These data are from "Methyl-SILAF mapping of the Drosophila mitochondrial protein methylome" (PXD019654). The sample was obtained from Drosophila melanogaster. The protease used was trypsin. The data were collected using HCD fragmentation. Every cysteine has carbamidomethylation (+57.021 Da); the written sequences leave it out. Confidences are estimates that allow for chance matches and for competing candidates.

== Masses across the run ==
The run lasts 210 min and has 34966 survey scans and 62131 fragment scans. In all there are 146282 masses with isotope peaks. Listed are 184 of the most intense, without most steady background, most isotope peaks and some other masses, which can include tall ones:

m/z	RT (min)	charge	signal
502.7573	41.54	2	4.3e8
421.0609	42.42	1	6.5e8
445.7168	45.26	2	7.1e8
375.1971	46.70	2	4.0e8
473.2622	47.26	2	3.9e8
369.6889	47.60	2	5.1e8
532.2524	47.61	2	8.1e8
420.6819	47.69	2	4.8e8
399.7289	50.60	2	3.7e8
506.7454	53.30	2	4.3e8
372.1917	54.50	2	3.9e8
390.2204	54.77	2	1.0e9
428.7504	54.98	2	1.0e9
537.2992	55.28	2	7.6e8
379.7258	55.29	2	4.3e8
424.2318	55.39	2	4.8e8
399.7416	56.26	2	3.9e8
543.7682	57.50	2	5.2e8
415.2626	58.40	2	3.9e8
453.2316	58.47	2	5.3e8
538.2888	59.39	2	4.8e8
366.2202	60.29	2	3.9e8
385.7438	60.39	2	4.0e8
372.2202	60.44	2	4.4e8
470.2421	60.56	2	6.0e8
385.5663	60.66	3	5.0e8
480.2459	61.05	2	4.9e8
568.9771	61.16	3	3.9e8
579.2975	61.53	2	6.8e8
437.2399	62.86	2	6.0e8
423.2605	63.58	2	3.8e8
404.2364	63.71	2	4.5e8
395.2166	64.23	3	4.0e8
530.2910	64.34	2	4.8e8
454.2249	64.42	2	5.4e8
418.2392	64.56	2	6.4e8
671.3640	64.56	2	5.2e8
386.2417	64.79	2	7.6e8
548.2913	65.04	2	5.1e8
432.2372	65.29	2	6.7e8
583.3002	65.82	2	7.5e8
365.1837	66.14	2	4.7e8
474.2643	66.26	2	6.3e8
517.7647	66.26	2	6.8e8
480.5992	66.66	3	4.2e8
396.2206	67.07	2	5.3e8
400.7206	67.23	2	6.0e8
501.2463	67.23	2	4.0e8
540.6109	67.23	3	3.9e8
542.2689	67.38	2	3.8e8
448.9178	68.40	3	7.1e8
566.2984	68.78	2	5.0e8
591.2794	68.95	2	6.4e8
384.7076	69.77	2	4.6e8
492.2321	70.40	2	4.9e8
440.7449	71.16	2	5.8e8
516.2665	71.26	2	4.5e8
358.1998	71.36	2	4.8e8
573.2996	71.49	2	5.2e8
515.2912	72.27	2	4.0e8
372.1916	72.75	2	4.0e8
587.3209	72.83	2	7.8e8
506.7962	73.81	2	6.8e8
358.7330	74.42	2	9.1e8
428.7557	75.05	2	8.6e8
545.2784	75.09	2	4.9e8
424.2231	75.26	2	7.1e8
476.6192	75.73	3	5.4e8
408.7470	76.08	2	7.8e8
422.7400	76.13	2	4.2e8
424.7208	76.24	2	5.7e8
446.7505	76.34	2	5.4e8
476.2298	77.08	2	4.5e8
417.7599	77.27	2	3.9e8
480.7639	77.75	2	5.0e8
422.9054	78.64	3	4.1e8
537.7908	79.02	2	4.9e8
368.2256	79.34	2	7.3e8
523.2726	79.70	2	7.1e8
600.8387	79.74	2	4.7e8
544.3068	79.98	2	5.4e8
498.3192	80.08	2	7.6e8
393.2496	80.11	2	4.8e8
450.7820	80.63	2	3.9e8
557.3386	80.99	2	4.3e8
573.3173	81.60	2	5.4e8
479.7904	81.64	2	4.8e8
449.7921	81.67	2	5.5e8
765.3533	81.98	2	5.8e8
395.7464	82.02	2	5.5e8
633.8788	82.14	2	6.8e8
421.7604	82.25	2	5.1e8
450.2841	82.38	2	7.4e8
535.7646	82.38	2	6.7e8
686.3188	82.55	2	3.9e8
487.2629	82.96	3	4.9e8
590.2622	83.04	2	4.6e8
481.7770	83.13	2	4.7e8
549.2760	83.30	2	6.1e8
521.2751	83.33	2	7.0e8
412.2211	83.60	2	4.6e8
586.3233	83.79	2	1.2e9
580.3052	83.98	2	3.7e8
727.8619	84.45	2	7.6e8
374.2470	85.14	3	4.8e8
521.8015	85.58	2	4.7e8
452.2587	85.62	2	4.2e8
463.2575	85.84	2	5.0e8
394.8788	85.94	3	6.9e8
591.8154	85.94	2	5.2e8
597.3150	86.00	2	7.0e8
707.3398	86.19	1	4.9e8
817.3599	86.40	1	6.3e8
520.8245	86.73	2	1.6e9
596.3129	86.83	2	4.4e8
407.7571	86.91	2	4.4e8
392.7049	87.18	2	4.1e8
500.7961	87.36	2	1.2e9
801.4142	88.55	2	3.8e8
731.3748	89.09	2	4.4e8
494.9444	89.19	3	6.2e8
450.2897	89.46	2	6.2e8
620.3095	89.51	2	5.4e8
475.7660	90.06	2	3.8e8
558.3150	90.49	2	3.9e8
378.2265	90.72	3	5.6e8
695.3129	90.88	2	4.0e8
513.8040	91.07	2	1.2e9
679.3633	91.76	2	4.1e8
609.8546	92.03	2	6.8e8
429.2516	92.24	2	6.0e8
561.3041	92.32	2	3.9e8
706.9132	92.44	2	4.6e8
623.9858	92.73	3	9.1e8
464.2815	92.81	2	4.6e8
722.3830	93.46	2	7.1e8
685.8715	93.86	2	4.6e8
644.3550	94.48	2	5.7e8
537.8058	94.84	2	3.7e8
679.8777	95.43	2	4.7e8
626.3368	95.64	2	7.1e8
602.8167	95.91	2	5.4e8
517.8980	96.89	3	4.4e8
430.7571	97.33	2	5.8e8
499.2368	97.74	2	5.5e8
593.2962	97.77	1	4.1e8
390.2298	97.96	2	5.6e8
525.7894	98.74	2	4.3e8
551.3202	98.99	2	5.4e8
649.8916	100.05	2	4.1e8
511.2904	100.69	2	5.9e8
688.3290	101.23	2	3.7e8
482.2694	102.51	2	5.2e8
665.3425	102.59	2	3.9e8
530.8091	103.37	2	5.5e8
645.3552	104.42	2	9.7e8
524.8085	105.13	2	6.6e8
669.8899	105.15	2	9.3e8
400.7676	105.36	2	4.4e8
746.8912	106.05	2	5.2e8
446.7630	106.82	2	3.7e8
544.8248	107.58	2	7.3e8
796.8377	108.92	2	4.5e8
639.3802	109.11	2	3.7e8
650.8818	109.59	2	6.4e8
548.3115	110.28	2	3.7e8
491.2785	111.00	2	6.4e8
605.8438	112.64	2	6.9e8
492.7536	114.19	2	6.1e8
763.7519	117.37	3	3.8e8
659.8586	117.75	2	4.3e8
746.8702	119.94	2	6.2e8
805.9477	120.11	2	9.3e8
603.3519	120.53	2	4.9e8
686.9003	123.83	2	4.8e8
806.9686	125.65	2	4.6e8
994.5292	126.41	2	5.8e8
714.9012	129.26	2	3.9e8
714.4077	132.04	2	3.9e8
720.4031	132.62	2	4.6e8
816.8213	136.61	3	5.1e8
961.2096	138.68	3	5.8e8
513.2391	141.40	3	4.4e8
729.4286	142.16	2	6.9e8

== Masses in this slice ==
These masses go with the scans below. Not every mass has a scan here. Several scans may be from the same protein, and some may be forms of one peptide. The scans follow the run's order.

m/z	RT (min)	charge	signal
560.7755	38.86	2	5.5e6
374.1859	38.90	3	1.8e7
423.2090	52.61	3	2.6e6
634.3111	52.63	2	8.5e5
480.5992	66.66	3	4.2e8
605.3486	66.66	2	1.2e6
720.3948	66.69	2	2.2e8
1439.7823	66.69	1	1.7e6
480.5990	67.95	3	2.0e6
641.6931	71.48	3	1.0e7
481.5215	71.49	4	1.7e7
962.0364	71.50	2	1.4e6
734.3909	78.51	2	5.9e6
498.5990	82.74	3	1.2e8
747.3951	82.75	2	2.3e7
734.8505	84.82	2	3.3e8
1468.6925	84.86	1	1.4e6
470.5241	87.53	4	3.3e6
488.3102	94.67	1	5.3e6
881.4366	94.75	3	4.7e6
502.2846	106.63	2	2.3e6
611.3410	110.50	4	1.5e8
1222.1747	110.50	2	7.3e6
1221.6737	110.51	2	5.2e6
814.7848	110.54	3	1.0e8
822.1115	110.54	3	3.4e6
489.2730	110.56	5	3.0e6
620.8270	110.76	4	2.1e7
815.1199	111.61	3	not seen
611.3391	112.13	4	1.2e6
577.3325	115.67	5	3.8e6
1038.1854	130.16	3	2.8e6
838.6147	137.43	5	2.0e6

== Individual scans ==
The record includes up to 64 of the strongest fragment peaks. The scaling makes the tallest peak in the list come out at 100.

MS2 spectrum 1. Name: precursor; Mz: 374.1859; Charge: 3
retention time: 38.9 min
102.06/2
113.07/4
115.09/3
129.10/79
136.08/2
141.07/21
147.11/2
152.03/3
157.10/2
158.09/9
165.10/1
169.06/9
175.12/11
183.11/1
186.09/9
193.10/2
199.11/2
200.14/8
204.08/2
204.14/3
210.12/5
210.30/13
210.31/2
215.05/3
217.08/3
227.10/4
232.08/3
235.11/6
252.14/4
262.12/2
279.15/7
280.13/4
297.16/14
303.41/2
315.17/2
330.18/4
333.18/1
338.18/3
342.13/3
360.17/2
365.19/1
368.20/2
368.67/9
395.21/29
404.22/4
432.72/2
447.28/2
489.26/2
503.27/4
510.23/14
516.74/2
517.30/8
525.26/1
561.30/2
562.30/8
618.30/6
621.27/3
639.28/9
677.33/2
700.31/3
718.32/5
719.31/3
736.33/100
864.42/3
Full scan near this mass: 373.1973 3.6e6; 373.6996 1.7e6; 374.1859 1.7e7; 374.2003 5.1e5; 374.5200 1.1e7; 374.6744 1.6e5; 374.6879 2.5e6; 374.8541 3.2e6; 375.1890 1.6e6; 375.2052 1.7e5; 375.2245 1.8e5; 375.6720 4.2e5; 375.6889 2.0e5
Assigned peaks: 175.12 y1+ +R | 338.18 y2+ +Y | 395.21 y3+ +G | 510.23 y4+ +D | 639.28 y5+ +E | 736.33 y6+ +P | 368.67 y6++ | 864.42 y7+ +K | 432.72 y7++ | 525.26 y9++ +NA | 186.09 b2+ +AN | 621.27 y5-H2O+ | 718.32 y6-H2O+ | 719.31 y6-NH3+ | 516.74 y9-NH3++ | 169.06 b2-NH3+ | 368.20 b4-NH3+ | 297.16 b6-H2O++ | 158.09 a2+ | 199.11 int PE-CO | 200.14 int AK | 227.10 int PE | 342.13 int PED | 102.06 E immonium | 136.08 Y immonium
Proposed peptide: ANAKPEDGYR
Match probability: 99%
Other contenders: none

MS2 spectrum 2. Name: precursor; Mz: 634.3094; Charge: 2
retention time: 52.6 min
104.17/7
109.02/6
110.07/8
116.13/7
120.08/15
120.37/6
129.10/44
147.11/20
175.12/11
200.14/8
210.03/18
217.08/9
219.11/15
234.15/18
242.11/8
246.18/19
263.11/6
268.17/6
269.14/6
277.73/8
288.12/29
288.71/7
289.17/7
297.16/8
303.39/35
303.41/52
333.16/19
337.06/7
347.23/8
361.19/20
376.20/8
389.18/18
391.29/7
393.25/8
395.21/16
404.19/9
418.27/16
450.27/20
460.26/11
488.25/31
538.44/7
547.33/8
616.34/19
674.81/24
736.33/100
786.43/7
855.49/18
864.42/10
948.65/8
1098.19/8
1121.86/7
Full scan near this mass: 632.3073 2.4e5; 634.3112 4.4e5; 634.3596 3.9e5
Against scan 1, this peptide measures about 147.07 Da heavier. Shared peaks include scan 1's y1+, y3+, y6+ and y7+. Moved by the same mass: scan 1's b2+ to 333.16 (b3+ here).
Assigned peaks: 175.12 y1+ +R | 395.21 y3+ +GY | 736.33 y6+ +PED | 864.42 y7+ +K | 219.11 b2+ +FA | 333.16 b3+ +N | 404.19 b4+ +A | 376.20 a4+ | 120.08 F immonium
Proposed peptide: FANAKPEDGYR
Match probability: 99%
Other contenders: none

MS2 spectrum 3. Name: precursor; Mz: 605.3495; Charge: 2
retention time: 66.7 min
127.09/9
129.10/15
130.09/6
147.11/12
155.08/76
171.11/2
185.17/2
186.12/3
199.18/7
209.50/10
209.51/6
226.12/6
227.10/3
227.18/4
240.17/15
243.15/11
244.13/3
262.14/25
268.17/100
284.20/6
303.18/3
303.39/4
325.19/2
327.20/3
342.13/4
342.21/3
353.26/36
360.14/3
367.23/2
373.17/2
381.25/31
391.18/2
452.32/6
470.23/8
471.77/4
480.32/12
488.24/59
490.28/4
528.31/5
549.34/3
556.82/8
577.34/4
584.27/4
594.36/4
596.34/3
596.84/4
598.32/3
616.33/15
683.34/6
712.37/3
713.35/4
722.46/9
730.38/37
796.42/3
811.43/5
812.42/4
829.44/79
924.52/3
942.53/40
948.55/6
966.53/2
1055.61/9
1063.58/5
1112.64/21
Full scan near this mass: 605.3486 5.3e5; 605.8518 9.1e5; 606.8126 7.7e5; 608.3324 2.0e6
Assigned peaks: 147.11 y1+ +K | 262.14 y2+ +D | 391.18 y3+ +E | 488.24 y4+ +P | 616.33 y5+ +K | 730.38 y6+ +N | 829.44 y7+ +V | 942.53 y8+ +I | 471.77 y8++ | 1055.61 y9+ +L | 528.31 y9++ | 1112.64 y10+ +G | 556.82 y10++ | 155.08 b2+ +PG | 268.17 b3+ +L | 381.25 b4+ +I | 480.32 b5+ +V | 594.36 b6+ +N | 722.46 b7+ +K | 948.55 b9+ +PE | 1063.58 b10+ +D | 129.10 y1-H2O+ | 130.09 y1-NH3+ | 244.13 y2-H2O+ | 373.17 y3-H2O+ | 470.23 y4-H2O+ | 598.32 y5-H2O+ | 712.37 y6-H2O+ | 713.35 y6-NH3+ | 811.43 y7-H2O+ | 812.42 y7-NH3+ | 924.52 y8-H2O+ | 577.34 b6-NH3+ | 127.09 a2+ | 240.17 a3+ | 353.26 a4+ | 452.32 a5+ | 596.34 precursor-H2O++ | 596.84 precursor-NH3++ | 171.11 int GL | 199.18 int LI-CO | 227.10 int PE | 227.18 int LI | 243.15 int NK | 284.20 int GLI | 327.20 int IVN | 342.13 int PED | 342.21 int VNK
Proposed peptide: PGLIVNKPEDK
Match probability: 99%
Other contenders: none

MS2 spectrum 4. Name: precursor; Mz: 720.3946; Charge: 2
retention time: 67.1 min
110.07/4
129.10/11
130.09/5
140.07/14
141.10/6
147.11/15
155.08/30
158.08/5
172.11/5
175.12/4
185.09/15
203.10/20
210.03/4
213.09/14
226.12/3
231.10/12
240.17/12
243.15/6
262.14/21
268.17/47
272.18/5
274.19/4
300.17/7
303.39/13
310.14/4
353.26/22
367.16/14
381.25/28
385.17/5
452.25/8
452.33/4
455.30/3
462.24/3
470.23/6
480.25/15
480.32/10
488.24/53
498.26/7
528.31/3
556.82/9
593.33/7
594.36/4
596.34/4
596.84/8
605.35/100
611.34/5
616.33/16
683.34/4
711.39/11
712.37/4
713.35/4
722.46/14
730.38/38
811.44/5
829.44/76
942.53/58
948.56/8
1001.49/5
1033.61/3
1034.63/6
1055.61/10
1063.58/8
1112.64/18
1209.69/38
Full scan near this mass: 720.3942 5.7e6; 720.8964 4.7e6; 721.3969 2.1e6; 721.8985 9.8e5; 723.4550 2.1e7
Relative to scan 3, the neutral mass is about 230.09 Da heavier. The two peak together, so the shorter may have broken off the longer in the ion source. The peaks in common include that scan's y5+, y6+, y7+, y8+, y9+, y9++, y10+ and y10++. Shifted by that mass: that scan's b2+ to 385.17 (b4+ here), b3+ to 498.26 (b5+ here), b4+ to 611.34 (b6+ here).
Assigned peaks: 147.11 y1+ +K | 262.14 y2+ +D | 488.24 y4+ +PE | 616.33 y5+ +K | 730.38 y6+ +N | 829.44 y7+ +V | 942.53 y8+ +I | 1055.61 y9+ +L | 528.31 y9++ | 1112.64 y10+ +G | 556.82 y10++ | 1209.69 y11+ +P | 605.35 y11++ | 231.10 b2+ +ET | 385.17 b4+ +PG | 498.26 b5+ +L | 611.34 b6+ +I | 129.10 y1-H2O+ | 130.09 y1-NH3+ | 470.23 y4-H2O+ | 712.37 y6-H2O+ | 713.35 y6-NH3+ | 811.44 y7-H2O+ | 596.34 y11-H2O++ | 596.84 y11-NH3++ | 213.09 b2-H2O+ | 310.14 b3-H2O+ | 367.16 b4-H2O+ | 480.25 b5-H2O+ | 593.33 b6-H2O+ | 203.10 a2+ | 711.39 precursor-H2O++ | 155.08 int PG | 243.15 int NK | 268.17 int PGL | 381.25 int PGLI | 455.30 int IVNK | 480.32 int PGLIV | 594.36 int PGLIVN
Proposed peptide: ETPGLIVNKPEDK
Match probability: 99%
Other contenders: none

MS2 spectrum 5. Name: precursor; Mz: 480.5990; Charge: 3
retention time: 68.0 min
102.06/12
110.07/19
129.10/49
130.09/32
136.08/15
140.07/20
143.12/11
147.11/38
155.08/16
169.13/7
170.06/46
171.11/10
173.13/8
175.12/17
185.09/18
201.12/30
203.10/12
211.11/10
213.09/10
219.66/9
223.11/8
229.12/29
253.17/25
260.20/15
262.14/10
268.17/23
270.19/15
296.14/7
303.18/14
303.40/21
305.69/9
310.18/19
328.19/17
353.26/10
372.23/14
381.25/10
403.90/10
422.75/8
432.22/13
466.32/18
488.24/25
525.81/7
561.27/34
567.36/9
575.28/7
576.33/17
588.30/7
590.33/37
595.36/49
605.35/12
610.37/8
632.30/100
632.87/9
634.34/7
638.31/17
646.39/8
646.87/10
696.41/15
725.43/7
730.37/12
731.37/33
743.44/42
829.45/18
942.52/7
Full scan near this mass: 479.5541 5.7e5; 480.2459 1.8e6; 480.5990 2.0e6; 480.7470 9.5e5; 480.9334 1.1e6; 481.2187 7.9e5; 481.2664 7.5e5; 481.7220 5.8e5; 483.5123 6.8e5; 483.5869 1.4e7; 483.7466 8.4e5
The same neutral mass as scan 4, in a different charge state. Shared peaks include that scan's y1+, y2+, y4+, y6+, y7+, y8+ and y11++.
Assigned peaks: 147.11 y1+ +K | 262.14 y2+ +D | 488.24 y4+ +PE | 730.37 y6+ +NK | 829.45 y7+ +V | 942.52 y8+ +I | 605.35 y11++ +PGL | 403.90 y11+++ | 129.10 y1-H2O+ | 130.09 y1-NH3+ | 646.87 y12-H2O++ | 213.09 b2-H2O+ | 102.06 a1+ | 203.10 a2+
Proposed peptide: ETPGLIVNKPEDK
Match probability: 99%
Other contenders: none

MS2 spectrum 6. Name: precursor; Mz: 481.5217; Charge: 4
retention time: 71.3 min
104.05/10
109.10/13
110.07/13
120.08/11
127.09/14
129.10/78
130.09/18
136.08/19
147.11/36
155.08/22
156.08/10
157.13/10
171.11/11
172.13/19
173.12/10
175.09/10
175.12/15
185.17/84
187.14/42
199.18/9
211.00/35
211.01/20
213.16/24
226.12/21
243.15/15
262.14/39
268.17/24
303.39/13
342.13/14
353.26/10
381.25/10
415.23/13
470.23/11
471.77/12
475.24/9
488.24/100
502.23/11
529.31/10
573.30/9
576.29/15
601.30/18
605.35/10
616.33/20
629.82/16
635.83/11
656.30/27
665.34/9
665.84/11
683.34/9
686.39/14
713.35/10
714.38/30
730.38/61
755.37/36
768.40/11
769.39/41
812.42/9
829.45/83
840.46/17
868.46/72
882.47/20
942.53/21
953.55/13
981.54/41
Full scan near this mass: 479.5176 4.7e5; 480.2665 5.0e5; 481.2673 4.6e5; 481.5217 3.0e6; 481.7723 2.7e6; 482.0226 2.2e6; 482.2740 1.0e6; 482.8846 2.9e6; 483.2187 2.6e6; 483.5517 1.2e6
Relative to scan 5, the neutral mass is about 483.28 Da heavier. Recurring here: that scan's y1+, y2+, y4+, y6+, y7+, y8+ and y11++.
Assigned peaks: 147.11 y1+ +K | 262.14 y2+ +D | 488.24 y4+ +PE | 616.33 y5+ +K | 730.38 y6+ +N | 829.45 y7+ +V | 415.23 y7++ | 942.53 y8+ +I | 471.77 y8++ | 605.35 y11++ +PGL | 213.16 b2+ +IV | 714.38 b6+ | 868.46 b8+ +PG | 981.54 b9+ +L | 129.10 y1-H2O+ | 130.09 y1-NH3+ | 470.23 y4-H2O+ | 713.35 y6-NH3+ | 812.42 y7-NH3+ | 185.17 a2+ | 686.39 a6+ | 840.46 a8+ | 953.55 a9+ | 127.09 int PG-CO | 155.08 int PG | 171.11 int GL | 243.15 int NK | 268.17 int PGL | 342.13 int PED | 381.25 int PGLI | 502.23 int DRET
Proposed peptide: IVDRETPGLIVNKPEDK
Match probability: 99%
Other contenders: none

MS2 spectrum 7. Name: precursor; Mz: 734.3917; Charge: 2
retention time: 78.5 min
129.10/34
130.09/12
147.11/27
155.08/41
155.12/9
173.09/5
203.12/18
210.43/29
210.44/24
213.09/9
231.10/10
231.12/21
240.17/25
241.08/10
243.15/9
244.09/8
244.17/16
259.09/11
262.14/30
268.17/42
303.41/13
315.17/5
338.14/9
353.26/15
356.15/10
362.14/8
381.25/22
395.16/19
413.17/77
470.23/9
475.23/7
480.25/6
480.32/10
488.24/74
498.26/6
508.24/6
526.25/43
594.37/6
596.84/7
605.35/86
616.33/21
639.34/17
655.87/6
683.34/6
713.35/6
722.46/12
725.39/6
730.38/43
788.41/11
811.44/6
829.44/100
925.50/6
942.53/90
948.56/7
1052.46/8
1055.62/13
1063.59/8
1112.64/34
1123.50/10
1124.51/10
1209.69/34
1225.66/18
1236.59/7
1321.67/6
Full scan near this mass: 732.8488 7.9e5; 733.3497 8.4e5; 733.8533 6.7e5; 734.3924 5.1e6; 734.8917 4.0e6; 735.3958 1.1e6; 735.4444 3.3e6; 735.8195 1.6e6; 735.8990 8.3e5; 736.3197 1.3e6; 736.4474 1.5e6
Relative to scan 5, this peptide measures about 27.99 Da heavier. The peaks in common include scan 5's y1+, y2+, y4+, y6+, y7+, y8+ and y11++.
Assigned peaks: 147.11 y1+ +K | 262.14 y2+ +D | 488.24 y4+ +PE | 616.33 y5+ +K | 730.38 y6+ +N | 829.44 y7+ +V | 942.53 y8+ +I | 1055.62 y9+ +L | 1112.64 y10+ +G | 1209.69 y11+ +P | 605.35 y11++ | 655.87 y12++ +T | 259.09 b2+ +(+27.99)-ET | 356.15 b3+ +P | 413.17 b4+ +G | 526.25 b5+ +L | 639.34 b6+ +I | 1321.67 b12+ | 129.10 y1-H2O+ | 130.09 y1-NH3+ | 470.23 y4-H2O+ | 713.35 y6-NH3+ | 811.44 y7-H2O+ | 925.50 y8-NH3+ | 596.84 y11-NH3++ | 241.08 b2-H2O+ | 338.14 b3-H2O+ | 395.16 b4-H2O+ | 508.24 b5-H2O+ | 231.10 a2+ | 498.26 a5+ | 725.39 precursor-H2O++ | 155.08 int PG | 243.15 int NK | 268.17 int PGL | 381.25 int PGLI | 480.32 int PGLIV | 594.37 int PGLIVN
Proposed peptide: (+27.99)-ETPGLIVNKPEDK
Match probability: 90%
Other contenders: none

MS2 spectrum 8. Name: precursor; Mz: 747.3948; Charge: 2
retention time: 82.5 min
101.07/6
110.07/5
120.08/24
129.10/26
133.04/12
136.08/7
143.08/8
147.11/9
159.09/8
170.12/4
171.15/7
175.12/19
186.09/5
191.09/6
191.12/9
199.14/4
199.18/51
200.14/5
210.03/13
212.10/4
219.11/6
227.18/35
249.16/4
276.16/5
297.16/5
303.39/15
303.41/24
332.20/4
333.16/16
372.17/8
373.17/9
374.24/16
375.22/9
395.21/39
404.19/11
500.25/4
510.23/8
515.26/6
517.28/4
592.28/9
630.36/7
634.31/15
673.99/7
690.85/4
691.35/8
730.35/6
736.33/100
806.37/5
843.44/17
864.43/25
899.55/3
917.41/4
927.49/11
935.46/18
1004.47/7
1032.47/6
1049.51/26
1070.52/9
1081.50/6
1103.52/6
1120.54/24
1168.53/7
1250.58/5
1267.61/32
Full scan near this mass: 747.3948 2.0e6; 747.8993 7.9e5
Compared with scan 2, the neutral mass is about 226.17 Da heavier. Shared peaks include scan 2's y1+, y3+, y6+ and y7+. Moved by the same mass: scan 2's b4+ to 630.36 (b6+ here).
Assigned peaks: 175.12 y1+ +R | 395.21 y3+ +GY | 510.23 y4+ +D | 736.33 y6+ +PE | 864.43 y7+ +K | 935.46 y8+ +A | 1049.51 y9+ +N | 1120.54 y10+ +A | 1267.61 y11+ +F | 634.31 y11++ | 690.85 y12++ +I | 227.18 b2+ +LI | 374.24 b3+ +F | 630.36 b6+ +ANA | 1032.47 y9-NH3+ | 1103.52 y10-NH3+ | 1250.58 y11-NH3+ | 199.18 a2+ | 186.09 int AN | 191.12 int FA-CO | 200.14 int AK | 219.11 int FA | 332.20 int IFA | 333.16 int FAN | 404.19 int FANA | 120.08 F immonium | 136.08 Y immonium
Proposed peptide: LIFANAKPEDGYR
Match probability: 99%
Other contenders: none

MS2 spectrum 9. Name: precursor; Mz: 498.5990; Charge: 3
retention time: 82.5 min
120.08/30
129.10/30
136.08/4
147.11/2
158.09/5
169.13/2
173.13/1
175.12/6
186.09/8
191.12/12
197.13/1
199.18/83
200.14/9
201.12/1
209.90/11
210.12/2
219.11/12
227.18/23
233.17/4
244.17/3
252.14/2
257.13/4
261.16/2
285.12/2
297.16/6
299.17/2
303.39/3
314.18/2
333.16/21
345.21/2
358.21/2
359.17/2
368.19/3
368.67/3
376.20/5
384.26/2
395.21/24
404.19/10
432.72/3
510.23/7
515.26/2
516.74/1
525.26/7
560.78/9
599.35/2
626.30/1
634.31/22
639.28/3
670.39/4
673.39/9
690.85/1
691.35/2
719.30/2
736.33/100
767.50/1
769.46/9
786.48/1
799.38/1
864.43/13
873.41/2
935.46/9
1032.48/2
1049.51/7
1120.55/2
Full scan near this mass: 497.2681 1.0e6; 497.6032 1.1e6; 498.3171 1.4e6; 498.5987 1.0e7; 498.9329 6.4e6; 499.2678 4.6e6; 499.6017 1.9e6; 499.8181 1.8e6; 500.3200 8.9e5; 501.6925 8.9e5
The same neutral mass as scan 8, at another charge and at about the same time. Shared peaks include scan 8's y4+, y6+, y7+, y8+, y9+, y10+, y11++ and y12++.
Assigned peaks: 175.12 y1+ +R | 395.21 y3+ +GY | 510.23 y4+ +D | 639.28 y5+ +E | 736.33 y6+ +P | 368.67 y6++ | 864.43 y7+ +K | 432.72 y7++ | 935.46 y8+ +A | 1049.51 y9+ +N | 525.26 y9++ | 1120.55 y10+ +A | 560.78 y10++ | 634.31 y11++ +F | 690.85 y12++ +I | 227.18 b2+ +LI | 158.09 y1-NH3+ | 719.30 y6-NH3+ | 1032.48 y9-NH3+ | 516.74 y9-NH3++ | 199.18 a2+ | 186.09 int AN | 191.12 int FA-CO | 200.14 int AK | 219.11 int FA | 233.17 int IF-CO | 257.13 int ANA | 261.16 int IF | 314.18 int NAK | 333.16 int FAN | 404.19 int FANA | 120.08 F immonium | 136.08 Y immonium | 691.35 y12++ 13C
Proposed peptide: LIFANAKPEDGYR
Match probability: 99%
Other contenders: none

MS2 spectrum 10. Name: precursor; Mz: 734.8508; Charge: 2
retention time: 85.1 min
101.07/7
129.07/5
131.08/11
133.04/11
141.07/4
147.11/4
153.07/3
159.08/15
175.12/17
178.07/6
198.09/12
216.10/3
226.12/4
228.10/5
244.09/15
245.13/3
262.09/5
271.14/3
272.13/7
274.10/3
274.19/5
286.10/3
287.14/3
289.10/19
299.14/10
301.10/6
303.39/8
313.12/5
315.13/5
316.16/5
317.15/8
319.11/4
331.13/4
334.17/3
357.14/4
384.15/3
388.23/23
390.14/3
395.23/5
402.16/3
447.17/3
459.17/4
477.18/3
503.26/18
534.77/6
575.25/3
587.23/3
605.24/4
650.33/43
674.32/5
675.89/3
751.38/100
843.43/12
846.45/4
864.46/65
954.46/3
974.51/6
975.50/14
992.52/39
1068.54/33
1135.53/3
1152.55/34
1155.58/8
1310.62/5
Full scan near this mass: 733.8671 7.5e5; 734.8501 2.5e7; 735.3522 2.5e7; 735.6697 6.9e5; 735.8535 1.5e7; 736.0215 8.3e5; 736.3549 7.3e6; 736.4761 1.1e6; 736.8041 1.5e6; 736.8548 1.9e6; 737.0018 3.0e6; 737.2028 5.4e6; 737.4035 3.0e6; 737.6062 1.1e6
Assigned peaks: 175.12 y1+ +R | 274.19 y2+ +V | 388.23 y3+ +N | 503.26 y4+ +D | 650.33 y5+ +F | 751.38 y6+ +T | 864.46 y7+ +L | 992.52 y8+ +Q | 1152.55 y9+ +C | 1310.62 y11+ +GT | 159.08 b2+ +AS | 216.10 b3+ +G | 317.15 b4+ +T | 477.18 b5+ +C | 605.24 b6+ +Q | 846.45 y7-H2O+ | 974.51 y8-H2O+ | 975.50 y8-NH3+ | 1135.53 y9-NH3+ | 141.07 b2-H2O+ | 198.09 b3-H2O+ | 299.14 b4-H2O+ | 459.17 b5-H2O+ | 587.23 b6-H2O+ | 131.08 a2+ | 262.09 int TC | 289.10 int CQ | 301.10 int GTC-H2O | 319.11 int GTC | 390.14 int TCQ | 447.17 int GTCQ | 101.07 Q immonium | 133.04 C(cam) immonium
Proposed peptide: ASGTCQLTFDNVR
Match probability: 99%
Other contenders: none

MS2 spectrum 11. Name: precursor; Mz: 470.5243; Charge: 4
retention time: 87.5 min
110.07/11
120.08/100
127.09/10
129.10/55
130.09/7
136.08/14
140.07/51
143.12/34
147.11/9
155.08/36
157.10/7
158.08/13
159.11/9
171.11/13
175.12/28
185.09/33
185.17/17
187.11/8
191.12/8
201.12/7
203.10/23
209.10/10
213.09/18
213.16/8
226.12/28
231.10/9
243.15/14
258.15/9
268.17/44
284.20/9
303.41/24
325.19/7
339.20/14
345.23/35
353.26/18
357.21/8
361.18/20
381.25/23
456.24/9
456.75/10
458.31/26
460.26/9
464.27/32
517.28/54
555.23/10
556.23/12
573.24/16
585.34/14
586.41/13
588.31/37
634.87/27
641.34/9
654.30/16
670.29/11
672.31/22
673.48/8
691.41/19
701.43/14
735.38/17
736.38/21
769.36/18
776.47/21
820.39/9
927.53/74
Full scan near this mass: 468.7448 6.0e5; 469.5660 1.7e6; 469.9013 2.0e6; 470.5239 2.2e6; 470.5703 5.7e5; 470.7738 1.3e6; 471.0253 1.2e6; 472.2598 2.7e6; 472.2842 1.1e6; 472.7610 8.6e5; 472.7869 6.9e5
Compared with scan 5, the neutral mass is about 439.29 Da heavier. Moved by the same mass: that scan's y1+ to 586.41 (y5+ here), y2+ to 701.43 (y6+ here), y4+ to 927.53 (y8+ here).
Assigned peaks: 175.12 y1+ +R | 345.23 y3+ +GI | 458.31 y4+ +L | 586.41 y5+ +K | 701.43 y6+ +D | 927.53 y8+ +PE | 464.27 y8++ | 585.34 y10++ +NK | 634.87 y11++ +V | 691.41 y12++ +I | 776.47 y14++ +GL | 231.10 b2+ +ET | 213.09 b2-H2O+ | 203.10 a2+ | 268.17 int PGL | 284.20 int GLI | 357.21 int DKL | 381.25 int PGLI
Proposed peptide: ETPGLIVNKPEDKLGIR
Match probability: 99%
Other contenders: none

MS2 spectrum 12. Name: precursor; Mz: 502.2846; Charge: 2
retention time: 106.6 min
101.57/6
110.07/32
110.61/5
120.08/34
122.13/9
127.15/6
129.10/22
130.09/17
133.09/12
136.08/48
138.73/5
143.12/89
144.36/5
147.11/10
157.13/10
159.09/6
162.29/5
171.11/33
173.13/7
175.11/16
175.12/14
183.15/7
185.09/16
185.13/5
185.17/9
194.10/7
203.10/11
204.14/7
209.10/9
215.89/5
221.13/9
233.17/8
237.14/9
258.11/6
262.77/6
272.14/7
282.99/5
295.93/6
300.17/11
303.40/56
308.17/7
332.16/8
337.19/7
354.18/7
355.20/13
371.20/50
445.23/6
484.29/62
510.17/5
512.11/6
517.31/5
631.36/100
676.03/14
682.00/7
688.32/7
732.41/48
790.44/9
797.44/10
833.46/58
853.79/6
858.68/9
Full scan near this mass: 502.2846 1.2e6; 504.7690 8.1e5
Assigned peaks: 175.12 y1+ +R | 272.14 y2+ +D(-18.01) | 371.20 y3+ +V | 484.29 y4+ +I | 631.36 y5+ +F | 732.41 y6+ +T | 833.46 y7+ +T | 171.11 b2+ +GI | 354.18 y3-NH3+ | 355.20 b4-H2O+ | 143.12 a2+ | 175.11 int TT-CO | 185.09 int TT-H2O | 203.10 int TT | 120.08 F immonium
Proposed peptide: GITTFIVD(-18.01)R
Match probability: 90%
Other contenders: none

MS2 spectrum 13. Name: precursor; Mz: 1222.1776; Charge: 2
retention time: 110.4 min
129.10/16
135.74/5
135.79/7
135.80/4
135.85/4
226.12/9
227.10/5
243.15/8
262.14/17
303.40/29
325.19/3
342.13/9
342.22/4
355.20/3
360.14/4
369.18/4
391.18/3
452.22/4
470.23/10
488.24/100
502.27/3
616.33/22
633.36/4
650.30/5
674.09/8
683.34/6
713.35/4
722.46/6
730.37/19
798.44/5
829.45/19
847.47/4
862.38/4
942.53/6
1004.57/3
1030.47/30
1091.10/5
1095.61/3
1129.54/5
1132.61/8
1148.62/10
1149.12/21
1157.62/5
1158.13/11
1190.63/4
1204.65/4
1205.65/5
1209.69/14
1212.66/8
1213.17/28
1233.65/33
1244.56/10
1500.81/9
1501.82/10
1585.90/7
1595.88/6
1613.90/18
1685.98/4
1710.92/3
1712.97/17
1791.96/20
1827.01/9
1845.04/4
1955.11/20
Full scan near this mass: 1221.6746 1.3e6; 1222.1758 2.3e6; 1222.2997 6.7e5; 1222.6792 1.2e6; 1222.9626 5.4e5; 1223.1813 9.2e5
Assigned peaks: 262.14 y2+ +DK | 391.18 y3+ +E | 488.24 y4+ +P | 616.33 y5+ +K | 730.37 y6+ +N | 829.45 y7+ +V | 942.53 y8+ +I | 1209.69 y11+ +PGL | 1595.88 y14+ +RET | 798.44 y14++ | 633.36 b6+ | 847.47 b8+ +VD | 1132.61 b10+ +RE | 1233.65 b11+ +T | 1500.81 b14+ +PGL | 1613.90 b15+ +I | 1712.97 b16+ +V | 1827.01 b17+ +N | 1955.11 b18+ +K | 1091.10 b20++ +PE | 1148.62 b21++ +D | 129.10 y1-H2O+ | 470.23 y4-H2O+ | 713.35 y6-NH3+ | 1095.61 y10-NH3+ | 1791.96 y16-H2O+ | 355.20 b4-H2O+ | 502.27 b5-H2O+ | 1585.90 a15+ | 1212.66 precursor-H2O++ | 1213.17 precursor-NH3++ | 227.10 int PE | 243.15 int NK | 342.13 int PED | 342.22 int VNK | 1149.12 b21++ 13C | 1501.82 b14+ 13C
Proposed peptide: GITTFIVDRETPGLIVNKPEDK at M+1
Match probability: 99%
Other contenders: none

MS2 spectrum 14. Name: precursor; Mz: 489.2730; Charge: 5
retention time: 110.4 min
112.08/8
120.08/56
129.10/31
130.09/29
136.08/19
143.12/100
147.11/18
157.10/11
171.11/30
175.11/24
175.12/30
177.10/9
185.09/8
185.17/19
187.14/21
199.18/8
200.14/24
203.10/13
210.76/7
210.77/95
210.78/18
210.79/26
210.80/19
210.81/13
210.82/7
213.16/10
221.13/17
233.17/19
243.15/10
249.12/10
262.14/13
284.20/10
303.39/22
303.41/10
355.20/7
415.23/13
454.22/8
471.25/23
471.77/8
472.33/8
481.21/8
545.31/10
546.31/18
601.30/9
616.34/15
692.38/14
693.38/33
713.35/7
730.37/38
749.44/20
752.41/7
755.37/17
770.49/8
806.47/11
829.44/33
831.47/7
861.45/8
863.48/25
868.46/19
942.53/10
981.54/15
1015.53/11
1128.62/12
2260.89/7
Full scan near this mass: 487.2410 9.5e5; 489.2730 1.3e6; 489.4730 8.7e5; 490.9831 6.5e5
Relative to scan 6, this peptide measures about 519.27 Da heavier. Shared peaks include scan 6's y1+, y2+, y5+, y6+, y7+, y7++, y8+ and y8++.
Assigned peaks: 147.11 y1+ +K | 262.14 y2+ +D | 616.34 y5+ +KPE | 730.37 y6+ +N | 829.44 y7+ +V | 415.23 y7++ | 942.53 y8+ +I | 471.77 y8++ | 171.11 b2+ +GI | 129.10 y1-H2O+ | 130.09 y1-NH3+ | 713.35 y6-NH3+ | 355.20 b4-H2O+ | 143.12 a2+ | 284.20 int GLI | 120.08 F immonium
Proposed peptide: GITTFIVDRETPGLIVNKPEDK
Match probability: 90%
Other contenders: none

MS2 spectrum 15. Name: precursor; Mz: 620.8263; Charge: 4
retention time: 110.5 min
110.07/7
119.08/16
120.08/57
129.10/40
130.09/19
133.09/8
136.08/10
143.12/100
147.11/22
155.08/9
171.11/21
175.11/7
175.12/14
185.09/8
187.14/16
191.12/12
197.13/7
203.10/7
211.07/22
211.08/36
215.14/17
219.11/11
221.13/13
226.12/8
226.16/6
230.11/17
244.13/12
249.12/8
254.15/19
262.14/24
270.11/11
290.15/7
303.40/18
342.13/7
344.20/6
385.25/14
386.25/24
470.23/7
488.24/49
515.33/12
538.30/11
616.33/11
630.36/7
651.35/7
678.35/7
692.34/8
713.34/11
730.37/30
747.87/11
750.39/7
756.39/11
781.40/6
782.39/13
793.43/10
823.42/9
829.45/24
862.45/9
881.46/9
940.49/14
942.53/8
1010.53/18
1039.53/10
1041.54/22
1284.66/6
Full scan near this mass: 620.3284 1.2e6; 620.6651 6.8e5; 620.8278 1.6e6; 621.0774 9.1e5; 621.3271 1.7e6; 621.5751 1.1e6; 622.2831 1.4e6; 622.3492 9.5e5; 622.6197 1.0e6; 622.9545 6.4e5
Assigned peaks: 147.11 y1+ +K | 262.14 y2+ +D | 488.24 y4+ +PE | 616.33 y5+ +K | 730.37 y6+ +N | 244.13 y6+++ | 829.45 y7+ +V | 942.53 y8+ +I | 171.11 b2+ +GI | 713.34 b13++ | 129.10 y1-H2O+ | 130.09 y1-NH3+ | 470.23 y4-H2O+ | 254.15 b3-H2O+ | 143.12 a2+ | 155.08 int PG | 175.11 int TT-CO | 185.09 int TT-H2O | 187.14 int IT-CO | 197.13 int IT-H2O | 203.10 int TT | 215.14 int IT | 221.13 int TF-CO | 226.16 int KP | 249.12 int TF | 342.13 int PED | 120.08 F immonium
Proposed peptide: GITTFIVDRETPGLIVNKPEDK, carrying a calcium ion in place of two protons (+37.947 Da) at an undetermined site
Match probability: 40%
Other contenders: another sequence or form - 60%

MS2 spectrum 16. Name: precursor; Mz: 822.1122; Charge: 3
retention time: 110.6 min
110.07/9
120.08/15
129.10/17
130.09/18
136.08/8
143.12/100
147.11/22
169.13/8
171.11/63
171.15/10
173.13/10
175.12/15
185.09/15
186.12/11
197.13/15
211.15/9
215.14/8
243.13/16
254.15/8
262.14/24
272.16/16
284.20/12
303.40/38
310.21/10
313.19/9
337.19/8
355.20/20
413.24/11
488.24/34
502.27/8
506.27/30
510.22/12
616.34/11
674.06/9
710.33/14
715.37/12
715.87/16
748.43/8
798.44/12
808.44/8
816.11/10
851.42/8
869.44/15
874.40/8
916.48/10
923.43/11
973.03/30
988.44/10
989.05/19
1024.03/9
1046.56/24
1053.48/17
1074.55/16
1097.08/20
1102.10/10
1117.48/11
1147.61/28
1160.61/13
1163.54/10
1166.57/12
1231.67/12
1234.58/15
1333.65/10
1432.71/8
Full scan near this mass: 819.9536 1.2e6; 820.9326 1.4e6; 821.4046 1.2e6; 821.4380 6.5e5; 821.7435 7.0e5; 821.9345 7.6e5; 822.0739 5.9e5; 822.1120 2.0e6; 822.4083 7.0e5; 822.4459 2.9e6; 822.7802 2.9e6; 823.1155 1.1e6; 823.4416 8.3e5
Assigned peaks: 147.11 y1+ +K | 262.14 y2+ +D | 488.24 y4+ +PE | 616.34 y5+ +K | 798.44 y14++ | 916.48 y16++ +VD(+21.98) | 973.03 y17++ +I | 1046.56 y18++ +F | 1097.08 y19++ +T | 1147.61 y20++ +T | 171.11 b2+ +GI | 272.16 b3+ +T | 869.44 b8+ | 989.05 b18++ | 1102.10 b20++ +PE | 129.10 y1-H2O+ | 130.09 y1-NH3+ | 254.15 b3-H2O+ | 355.20 b4-H2O+ | 502.27 b5-H2O+ | 851.42 b8-H2O+ | 143.12 a2+ | 816.11 precursor-H2O+++ | 197.13 int IT-H2O | 215.14 int IT | 284.20 int GLI | 506.27 int IVD(+21.98)R | 120.08 F immonium
Proposed peptide: GITTFIVDRETPGLIVNKPEDK with a sodium ion in place of a proton (+21.982 Da); the site is not settled
Match probability: 40%
Other contenders: another sequence or form - 60%

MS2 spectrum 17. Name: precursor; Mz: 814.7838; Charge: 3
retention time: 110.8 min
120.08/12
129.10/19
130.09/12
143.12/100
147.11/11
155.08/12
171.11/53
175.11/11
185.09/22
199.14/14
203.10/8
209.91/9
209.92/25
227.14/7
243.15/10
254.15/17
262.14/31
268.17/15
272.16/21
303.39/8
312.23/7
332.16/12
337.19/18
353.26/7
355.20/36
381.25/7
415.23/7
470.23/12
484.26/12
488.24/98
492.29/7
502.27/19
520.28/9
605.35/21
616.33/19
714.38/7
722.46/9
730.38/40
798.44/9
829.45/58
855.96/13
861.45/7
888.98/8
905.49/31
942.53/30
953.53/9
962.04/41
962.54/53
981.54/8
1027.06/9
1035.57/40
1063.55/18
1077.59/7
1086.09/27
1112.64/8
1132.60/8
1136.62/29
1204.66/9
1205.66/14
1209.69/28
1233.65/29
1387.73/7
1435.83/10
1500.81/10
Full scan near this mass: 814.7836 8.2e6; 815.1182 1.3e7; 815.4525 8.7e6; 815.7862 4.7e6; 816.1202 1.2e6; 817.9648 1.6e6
The same neutral mass as scan 14, at another charge and at about the same time. The peaks in common include scan 14's b2+, y1+, y2+, y5+, y6+, y7+, y7++ and y8+.
Assigned peaks: 147.11 y1+ +K | 262.14 y2+ +D | 488.24 y4+ +PE | 616.33 y5+ +K | 730.38 y6+ +N | 829.45 y7+ +V | 415.23 y7++ | 942.53 y8+ +I | 1112.64 y10+ +GL | 1209.69 y11+ +P | 605.35 y11++ | 798.44 y14++ +RET | 855.96 y15++ +D | 905.49 y16++ +V | 962.04 y17++ +I | 1035.57 y18++ +F | 1086.09 y19++ +T | 1136.62 y20++ +T | 171.11 b2+ +GI | 272.16 b3+ +T | 520.28 b5+ +TF | 1132.60 b10+ | 1233.65 b11+ +T | 1387.73 b13+ +PG | 1500.81 b14+ +L | 129.10 y1-H2O+ | 130.09 y1-NH3+ | 470.23 y4-H2O+ | 1027.06 y18-NH3++ | 1077.59 y19-NH3++ | 254.15 b3-H2O+ | 355.20 b4-H2O+ | 502.27 b5-H2O+ | 143.12 a2+ | 492.29 a5+ | 1205.66 a11+ | 155.08 int PG | 175.11 int TT-CO | 185.09 int TT-H2O | 203.10 int TT | 243.15 int NK | 268.17 int PGL | 381.25 int PGLI | 484.26 int RETP | 120.08 F immonium | 962.54 y17++ 13C
Proposed peptide: GITTFIVDRETPGLIVNKPEDK
Match probability: 99%
Other contenders: none

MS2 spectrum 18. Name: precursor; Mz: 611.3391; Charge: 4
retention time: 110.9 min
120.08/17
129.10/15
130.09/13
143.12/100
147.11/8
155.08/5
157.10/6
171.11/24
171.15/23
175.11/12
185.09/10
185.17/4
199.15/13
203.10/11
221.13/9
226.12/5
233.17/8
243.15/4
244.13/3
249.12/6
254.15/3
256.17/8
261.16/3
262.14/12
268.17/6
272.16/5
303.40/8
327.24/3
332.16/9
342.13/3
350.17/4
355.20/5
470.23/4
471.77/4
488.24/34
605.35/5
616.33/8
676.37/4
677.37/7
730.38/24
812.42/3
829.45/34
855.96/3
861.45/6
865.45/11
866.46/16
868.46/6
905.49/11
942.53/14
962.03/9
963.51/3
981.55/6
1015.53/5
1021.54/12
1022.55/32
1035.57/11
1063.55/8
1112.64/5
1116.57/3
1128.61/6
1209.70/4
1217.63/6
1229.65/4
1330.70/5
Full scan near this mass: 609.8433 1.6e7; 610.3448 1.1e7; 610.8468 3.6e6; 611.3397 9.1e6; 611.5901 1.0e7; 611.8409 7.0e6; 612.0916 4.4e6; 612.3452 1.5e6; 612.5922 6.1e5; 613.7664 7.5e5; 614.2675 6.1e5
The same neutral mass as scan 14, at another charge. Shared peaks include that scan's b2+, y1+, y2+, y5+, y6+, y7+, y8+ and y8++.
Assigned peaks: 147.11 y1+ +K | 262.14 y2+ +D | 488.24 y4+ +PE | 616.33 y5+ +K | 730.38 y6+ +N | 244.13 y6+++ | 829.45 y7+ +V | 942.53 y8+ +I | 471.77 y8++ | 1112.64 y10+ +GL | 1209.70 y11+ +P | 605.35 y11++ | 855.96 y15++ | 905.49 y16++ +V | 962.03 y17++ +I | 1035.57 y18++ +F | 171.11 b2+ +GI | 272.16 b3+ +T | 1330.70 b12+ | 129.10 y1-H2O+ | 130.09 y1-NH3+ | 470.23 y4-H2O+ | 812.42 y7-NH3+ | 254.15 b3-H2O+ | 355.20 b4-H2O+ | 143.12 a2+ | 155.08 int PG | 175.11 int TT-CO | 185.09 int TT-H2O | 203.10 int TT | 221.13 int TF-CO | 233.17 int FI-CO | 243.15 int NK | 249.12 int TF | 261.16 int FI | 268.17 int PGL | 332.16 int TTF-H2O | 342.13 int PED | 350.17 int TTF | 120.08 F immonium
Proposed peptide: GITTFIVDRETPGLIVNKPEDK
Match probability: 99%
Other contenders: none

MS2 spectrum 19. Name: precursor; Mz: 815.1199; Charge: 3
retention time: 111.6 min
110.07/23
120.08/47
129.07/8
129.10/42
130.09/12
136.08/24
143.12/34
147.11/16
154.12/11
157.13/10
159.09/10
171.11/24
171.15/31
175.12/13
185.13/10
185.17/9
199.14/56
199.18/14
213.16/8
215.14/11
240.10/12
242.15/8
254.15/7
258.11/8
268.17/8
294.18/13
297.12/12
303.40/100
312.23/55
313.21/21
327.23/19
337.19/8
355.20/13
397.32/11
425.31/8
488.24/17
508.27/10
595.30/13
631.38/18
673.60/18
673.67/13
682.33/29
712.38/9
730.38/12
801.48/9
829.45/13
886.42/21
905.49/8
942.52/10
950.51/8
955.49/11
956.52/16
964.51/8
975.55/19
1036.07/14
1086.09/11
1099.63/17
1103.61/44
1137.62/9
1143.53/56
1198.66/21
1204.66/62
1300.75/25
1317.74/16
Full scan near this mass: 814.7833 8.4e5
Assigned peaks: 147.11 y1+ +K | 488.24 y4+ +PED | 730.38 y6+ +NK | 829.45 y7+ +V | 942.52 y8+ +I | 905.49 y16++ | 1086.09 y19++ +TFI | 171.11 b2+ +GI | 129.10 y1-H2O+ | 130.09 y1-NH3+ | 254.15 b3-H2O+ | 355.20 b4-H2O+ | 143.12 a2+ | 120.08 F immonium
Proposed peptide: GITTFIVDRETPGLIVNKPEDK at M+1
Match probability: 90%
Other contenders: none

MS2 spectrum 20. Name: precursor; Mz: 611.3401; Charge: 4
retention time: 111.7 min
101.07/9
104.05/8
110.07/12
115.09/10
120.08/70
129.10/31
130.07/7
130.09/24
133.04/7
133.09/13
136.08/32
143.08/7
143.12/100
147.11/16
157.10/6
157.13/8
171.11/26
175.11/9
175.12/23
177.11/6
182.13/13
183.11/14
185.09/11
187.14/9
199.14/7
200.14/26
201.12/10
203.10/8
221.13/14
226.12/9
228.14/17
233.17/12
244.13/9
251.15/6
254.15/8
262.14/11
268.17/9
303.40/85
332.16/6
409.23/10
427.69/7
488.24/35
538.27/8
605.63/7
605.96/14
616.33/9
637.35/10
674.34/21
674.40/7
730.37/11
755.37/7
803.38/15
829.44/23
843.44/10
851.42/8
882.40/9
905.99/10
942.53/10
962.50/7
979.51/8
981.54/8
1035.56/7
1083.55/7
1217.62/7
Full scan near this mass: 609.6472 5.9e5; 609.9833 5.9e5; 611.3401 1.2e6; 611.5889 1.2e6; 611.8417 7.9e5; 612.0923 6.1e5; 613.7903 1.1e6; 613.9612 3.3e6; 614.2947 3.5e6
The same neutral mass as scan 17, in a different charge state. Recurring here: that scan's y1+, y2+, y4+, y5+, y6+, y7+, y8+ and y18++.
Assigned peaks: 147.11 y1+ +K | 262.14 y2+ +D | 488.24 y4+ +PE | 616.33 y5+ +K | 730.37 y6+ +N | 244.13 y6+++ | 829.44 y7+ +V | 942.53 y8+ +I | 1035.56 y18++ | 171.11 b2+ +GI | 129.10 y1-H2O+ | 130.09 y1-NH3+ | 254.15 b3-H2O+ | 143.12 a2+ | 268.17 int PGL | 120.08 F immonium
Proposed peptide: GITTFIVDRETPGLIVNKPEDK
Match probability: 90%
Other contenders: none

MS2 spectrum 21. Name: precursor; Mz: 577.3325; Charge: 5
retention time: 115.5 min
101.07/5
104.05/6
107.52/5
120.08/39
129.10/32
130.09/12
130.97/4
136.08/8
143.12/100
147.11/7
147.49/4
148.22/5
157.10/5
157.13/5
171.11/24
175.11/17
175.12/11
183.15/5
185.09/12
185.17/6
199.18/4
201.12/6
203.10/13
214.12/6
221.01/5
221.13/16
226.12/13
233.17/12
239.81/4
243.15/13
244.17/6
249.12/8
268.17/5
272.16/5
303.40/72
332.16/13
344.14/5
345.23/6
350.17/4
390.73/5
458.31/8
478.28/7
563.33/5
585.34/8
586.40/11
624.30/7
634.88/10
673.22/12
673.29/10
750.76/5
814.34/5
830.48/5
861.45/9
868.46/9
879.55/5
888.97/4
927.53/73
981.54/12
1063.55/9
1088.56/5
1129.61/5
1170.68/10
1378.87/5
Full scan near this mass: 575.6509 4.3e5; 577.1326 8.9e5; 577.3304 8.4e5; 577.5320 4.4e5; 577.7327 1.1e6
Assigned peaks: 175.12 y1+ +R | 345.23 y3+ +GI | 458.31 y4+ +L | 586.40 y5+ +K | 830.48 y7+ +ED | 927.53 y8+ +P | 585.34 y10++ +NK | 634.88 y11++ +V | 171.11 b2+ +GI | 272.16 b3+ +T | 143.12 a2+ | 244.17 a3+ | 268.17 int PGL | 332.16 int TTF-H2O | 350.17 int TTF | 120.08 F immonium
Proposed peptide: GITTFIVDRETPGLIVNKPEDKLGIR at M+1
Match probability: 90%
Other contenders: none

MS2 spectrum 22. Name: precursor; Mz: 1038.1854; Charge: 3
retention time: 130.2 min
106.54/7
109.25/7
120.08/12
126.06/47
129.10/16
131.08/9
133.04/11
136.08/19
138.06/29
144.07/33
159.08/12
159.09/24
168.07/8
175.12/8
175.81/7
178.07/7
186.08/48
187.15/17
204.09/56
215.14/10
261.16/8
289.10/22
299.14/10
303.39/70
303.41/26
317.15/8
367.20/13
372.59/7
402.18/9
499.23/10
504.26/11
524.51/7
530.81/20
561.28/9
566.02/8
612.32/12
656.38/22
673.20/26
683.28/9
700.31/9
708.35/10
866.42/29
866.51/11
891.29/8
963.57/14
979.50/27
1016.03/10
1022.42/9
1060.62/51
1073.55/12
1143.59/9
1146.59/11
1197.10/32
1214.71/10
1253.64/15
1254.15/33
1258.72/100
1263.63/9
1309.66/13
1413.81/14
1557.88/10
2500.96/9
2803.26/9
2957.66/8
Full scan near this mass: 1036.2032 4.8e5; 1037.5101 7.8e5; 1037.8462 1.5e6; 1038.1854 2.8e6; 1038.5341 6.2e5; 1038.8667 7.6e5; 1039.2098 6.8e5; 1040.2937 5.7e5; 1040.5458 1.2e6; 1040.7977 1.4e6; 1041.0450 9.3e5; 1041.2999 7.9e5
Assigned peaks: 367.20 y3+ +GYK | 504.26 y4+ +H | 561.28 y5+ +G | 708.35 y6+ +F | 866.42 y8+ +GT | 979.50 y9+ +L | 1146.59 y20++ | 1197.10 y21++ +T | 1253.64 y22++ +L | 159.08 b2+ +AS | 317.15 b4+ +GT | 129.10 y1-H2O+ | 299.14 b4-H2O+ | 700.31 b7-H2O+ | 131.08 a2+ | 402.18 int CQL | 120.08 F immonium | 133.04 C(cam) immonium | 136.08 Y immonium | 1254.15 y22++ 13C
Proposed peptide: ASGTCQLTFDNVRVPEENILGTFGHGYK at M+2
Match probability: 90%
Other contenders: none

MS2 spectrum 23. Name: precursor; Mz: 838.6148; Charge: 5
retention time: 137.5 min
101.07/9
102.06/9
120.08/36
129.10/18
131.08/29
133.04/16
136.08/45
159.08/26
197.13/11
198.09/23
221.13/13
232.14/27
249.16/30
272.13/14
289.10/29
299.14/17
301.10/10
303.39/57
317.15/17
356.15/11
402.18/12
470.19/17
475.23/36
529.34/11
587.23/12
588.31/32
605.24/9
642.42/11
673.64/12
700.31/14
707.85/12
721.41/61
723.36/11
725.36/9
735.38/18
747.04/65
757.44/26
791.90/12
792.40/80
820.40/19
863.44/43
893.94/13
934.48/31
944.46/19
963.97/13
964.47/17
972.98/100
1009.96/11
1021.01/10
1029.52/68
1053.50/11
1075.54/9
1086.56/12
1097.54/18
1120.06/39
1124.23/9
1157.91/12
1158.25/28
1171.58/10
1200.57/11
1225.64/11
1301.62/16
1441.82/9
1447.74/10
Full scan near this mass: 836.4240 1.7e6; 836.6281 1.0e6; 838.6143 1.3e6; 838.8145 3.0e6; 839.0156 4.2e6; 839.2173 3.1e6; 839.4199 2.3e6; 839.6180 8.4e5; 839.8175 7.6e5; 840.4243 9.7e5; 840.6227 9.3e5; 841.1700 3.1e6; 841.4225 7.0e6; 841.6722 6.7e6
Compared with scan 10, the neutral mass is about 2720.35 Da heavier. Shared peaks include that scan's b2+, b4+ and b6+.
Assigned peaks: 232.14 y2+ +GR | 475.23 y4+ +NE | 588.31 y5+ +L | 735.38 y6+ +F | 792.40 y7+ +G | 863.44 y8+ +A | 934.48 y9+ +A | 1097.54 y10+ +Y | 1225.64 y11+ +K | 723.36 y13++ +GY | 791.90 y14++ +H | 820.40 y15++ +G | 893.94 y16++ +F | 944.46 y17++ +T | 972.98 y18++ +G | 1029.52 y19++ +L | 1124.23 y30+++ | 1157.91 y31+++ +T | 159.08 b2+ +AS | 317.15 b4+ +GT | 605.24 b6+ +CQ | 1009.96 b18++ | 963.97 y18-H2O++ | 964.47 y18-NH3++ | 198.09 b3-H2O+ | 299.14 b4-H2O+ | 587.23 b6-H2O+ | 700.31 b7-H2O+ | 131.08 a2+ | 197.13 int VP | 289.10 int CQ | 356.15 int PEE | 402.18 int CQL | 470.19 int PEEN | 101.07 Q immonium | 102.06 E immonium | 120.08 F immonium | 133.04 C(cam) immonium | 136.08 Y immonium | 1158.25 y31+++ 13C
Proposed peptide: ASGTCQLTFDNVRVPEENILGTFGHGYKYAAGFLNEGR
Match probability: 99%
Other contenders: none

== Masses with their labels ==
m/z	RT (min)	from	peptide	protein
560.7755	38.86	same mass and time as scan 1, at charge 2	ANAKPEDGYR	Short/branched chain specific acyl-CoA dehydrogenase, mitochondrial (Q9VVU1)
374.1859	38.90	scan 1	ANAKPEDGYR	Short/branched chain specific acyl-CoA dehydrogenase, mitochondrial (Q9VVU1)
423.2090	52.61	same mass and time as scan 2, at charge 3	FANAKPEDGYR	Short/branched chain specific acyl-CoA dehydrogenase, mitochondrial (Q9VVU1)
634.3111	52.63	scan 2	FANAKPEDGYR	Short/branched chain specific acyl-CoA dehydrogenase, mitochondrial (Q9VVU1)
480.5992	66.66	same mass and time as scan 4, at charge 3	ETPGLIVNKPEDK	Short/branched chain specific acyl-CoA dehydrogenase, mitochondrial (Q9VVU1)
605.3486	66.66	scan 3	PGLIVNKPEDK	Short/branched chain specific acyl-CoA dehydrogenase, mitochondrial (Q9VVU1)
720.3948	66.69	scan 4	ETPGLIVNKPEDK	Short/branched chain specific acyl-CoA dehydrogenase, mitochondrial (Q9VVU1)
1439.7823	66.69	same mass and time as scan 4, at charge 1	ETPGLIVNKPEDK	Short/branched chain specific acyl-CoA dehydrogenase, mitochondrial (Q9VVU1)
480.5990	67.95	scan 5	ETPGLIVNKPEDK	Short/branched chain specific acyl-CoA dehydrogenase, mitochondrial (Q9VVU1)
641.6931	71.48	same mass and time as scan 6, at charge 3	IVDRETPGLIVNKPEDK	Short/branched chain specific acyl-CoA dehydrogenase, mitochondrial (Q9VVU1)
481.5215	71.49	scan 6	IVDRETPGLIVNKPEDK	Short/branched chain specific acyl-CoA dehydrogenase, mitochondrial (Q9VVU1)
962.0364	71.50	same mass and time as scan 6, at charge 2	IVDRETPGLIVNKPEDK	Short/branched chain specific acyl-CoA dehydrogenase, mitochondrial (Q9VVU1)
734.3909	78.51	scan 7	(+27.99)-ETPGLIVNKPEDK	Short/branched chain specific acyl-CoA dehydrogenase, mitochondrial (Q9VVU1)
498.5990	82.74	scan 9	LIFANAKPEDGYR	Short/branched chain specific acyl-CoA dehydrogenase, mitochondrial (Q9VVU1)
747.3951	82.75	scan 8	LIFANAKPEDGYR	Short/branched chain specific acyl-CoA dehydrogenase, mitochondrial (Q9VVU1)
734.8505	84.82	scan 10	ASGTCQLTFDNVR	Short/branched chain specific acyl-CoA dehydrogenase, mitochondrial (Q9VVU1)
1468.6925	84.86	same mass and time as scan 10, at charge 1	ASGTCQLTFDNVR	Short/branched chain specific acyl-CoA dehydrogenase, mitochondrial (Q9VVU1)
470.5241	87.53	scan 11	ETPGLIVNKPEDKLGIR	Short/branched chain specific acyl-CoA dehydrogenase, mitochondrial (Q9VVU1)
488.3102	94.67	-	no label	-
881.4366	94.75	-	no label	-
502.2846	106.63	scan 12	GITTFIVD(-18.01)R	Short/branched chain specific acyl-CoA dehydrogenase, mitochondrial (Q9VVU1)
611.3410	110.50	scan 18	GITTFIVDRETPGLIVNKPEDK	Short/branched chain specific acyl-CoA dehydrogenase, mitochondrial (Q9VVU1)
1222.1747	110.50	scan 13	GITTFIVDRETPGLIVNKPEDK at M+1	Short/branched chain specific acyl-CoA dehydrogenase, mitochondrial (Q9VVU1)
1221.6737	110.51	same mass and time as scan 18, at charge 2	GITTFIVDRETPGLIVNKPEDK	Short/branched chain specific acyl-CoA dehydrogenase, mitochondrial (Q9VVU1)
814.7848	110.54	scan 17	GITTFIVDRETPGLIVNKPEDK	Short/branched chain specific acyl-CoA dehydrogenase, mitochondrial (Q9VVU1)
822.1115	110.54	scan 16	GITTFIVDRETPGLIVNKPEDK plus a sodium ion in place of a proton (+21.982 Da), site not determined (only a guess)	Short/branched chain specific acyl-CoA dehydrogenase, mitochondrial (Q9VVU1), if the peptide is right
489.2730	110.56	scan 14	GITTFIVDRETPGLIVNKPEDK	Short/branched chain specific acyl-CoA dehydrogenase, mitochondrial (Q9VVU1)
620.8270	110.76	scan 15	GITTFIVDRETPGLIVNKPEDK with a calcium ion in place of two protons (+37.947 Da) (unlocalised) (only a guess)	Short/branched chain specific acyl-CoA dehydrogenase, mitochondrial (Q9VVU1), if the peptide is right
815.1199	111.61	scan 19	GITTFIVDRETPGLIVNKPEDK at M+1	Short/branched chain specific acyl-CoA dehydrogenase, mitochondrial (Q9VVU1)
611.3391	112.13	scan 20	GITTFIVDRETPGLIVNKPEDK	Short/branched chain specific acyl-CoA dehydrogenase, mitochondrial (Q9VVU1)
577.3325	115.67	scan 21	GITTFIVDRETPGLIVNKPEDKLGIR at M+1	Short/branched chain specific acyl-CoA dehydrogenase, mitochondrial (Q9VVU1)
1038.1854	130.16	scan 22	ASGTCQLTFDNVRVPEENILGTFGHGYK at M+2	Short/branched chain specific acyl-CoA dehydrogenase, mitochondrial (Q9VVU1)
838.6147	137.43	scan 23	ASGTCQLTFDNVRVPEENILGTFGHGYKYAAGFLNEGR	Short/branched chain specific acyl-CoA dehydrogenase, mitochondrial (Q9VVU1)

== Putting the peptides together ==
- Scans 1, 2, 3, 4, 5, 6, 7, 8, 9, 10, 11, 12, 13, 14, 17, 18, 19, 20, 21, 22 and 23: 13 peptides of Short/branched chain specific acyl-CoA dehydrogenase, mitochondrial (GH07925p, Q9VVU1). These scans cover residues 198-274 of its 414 residues. Scans 15 and 16 may belong here too.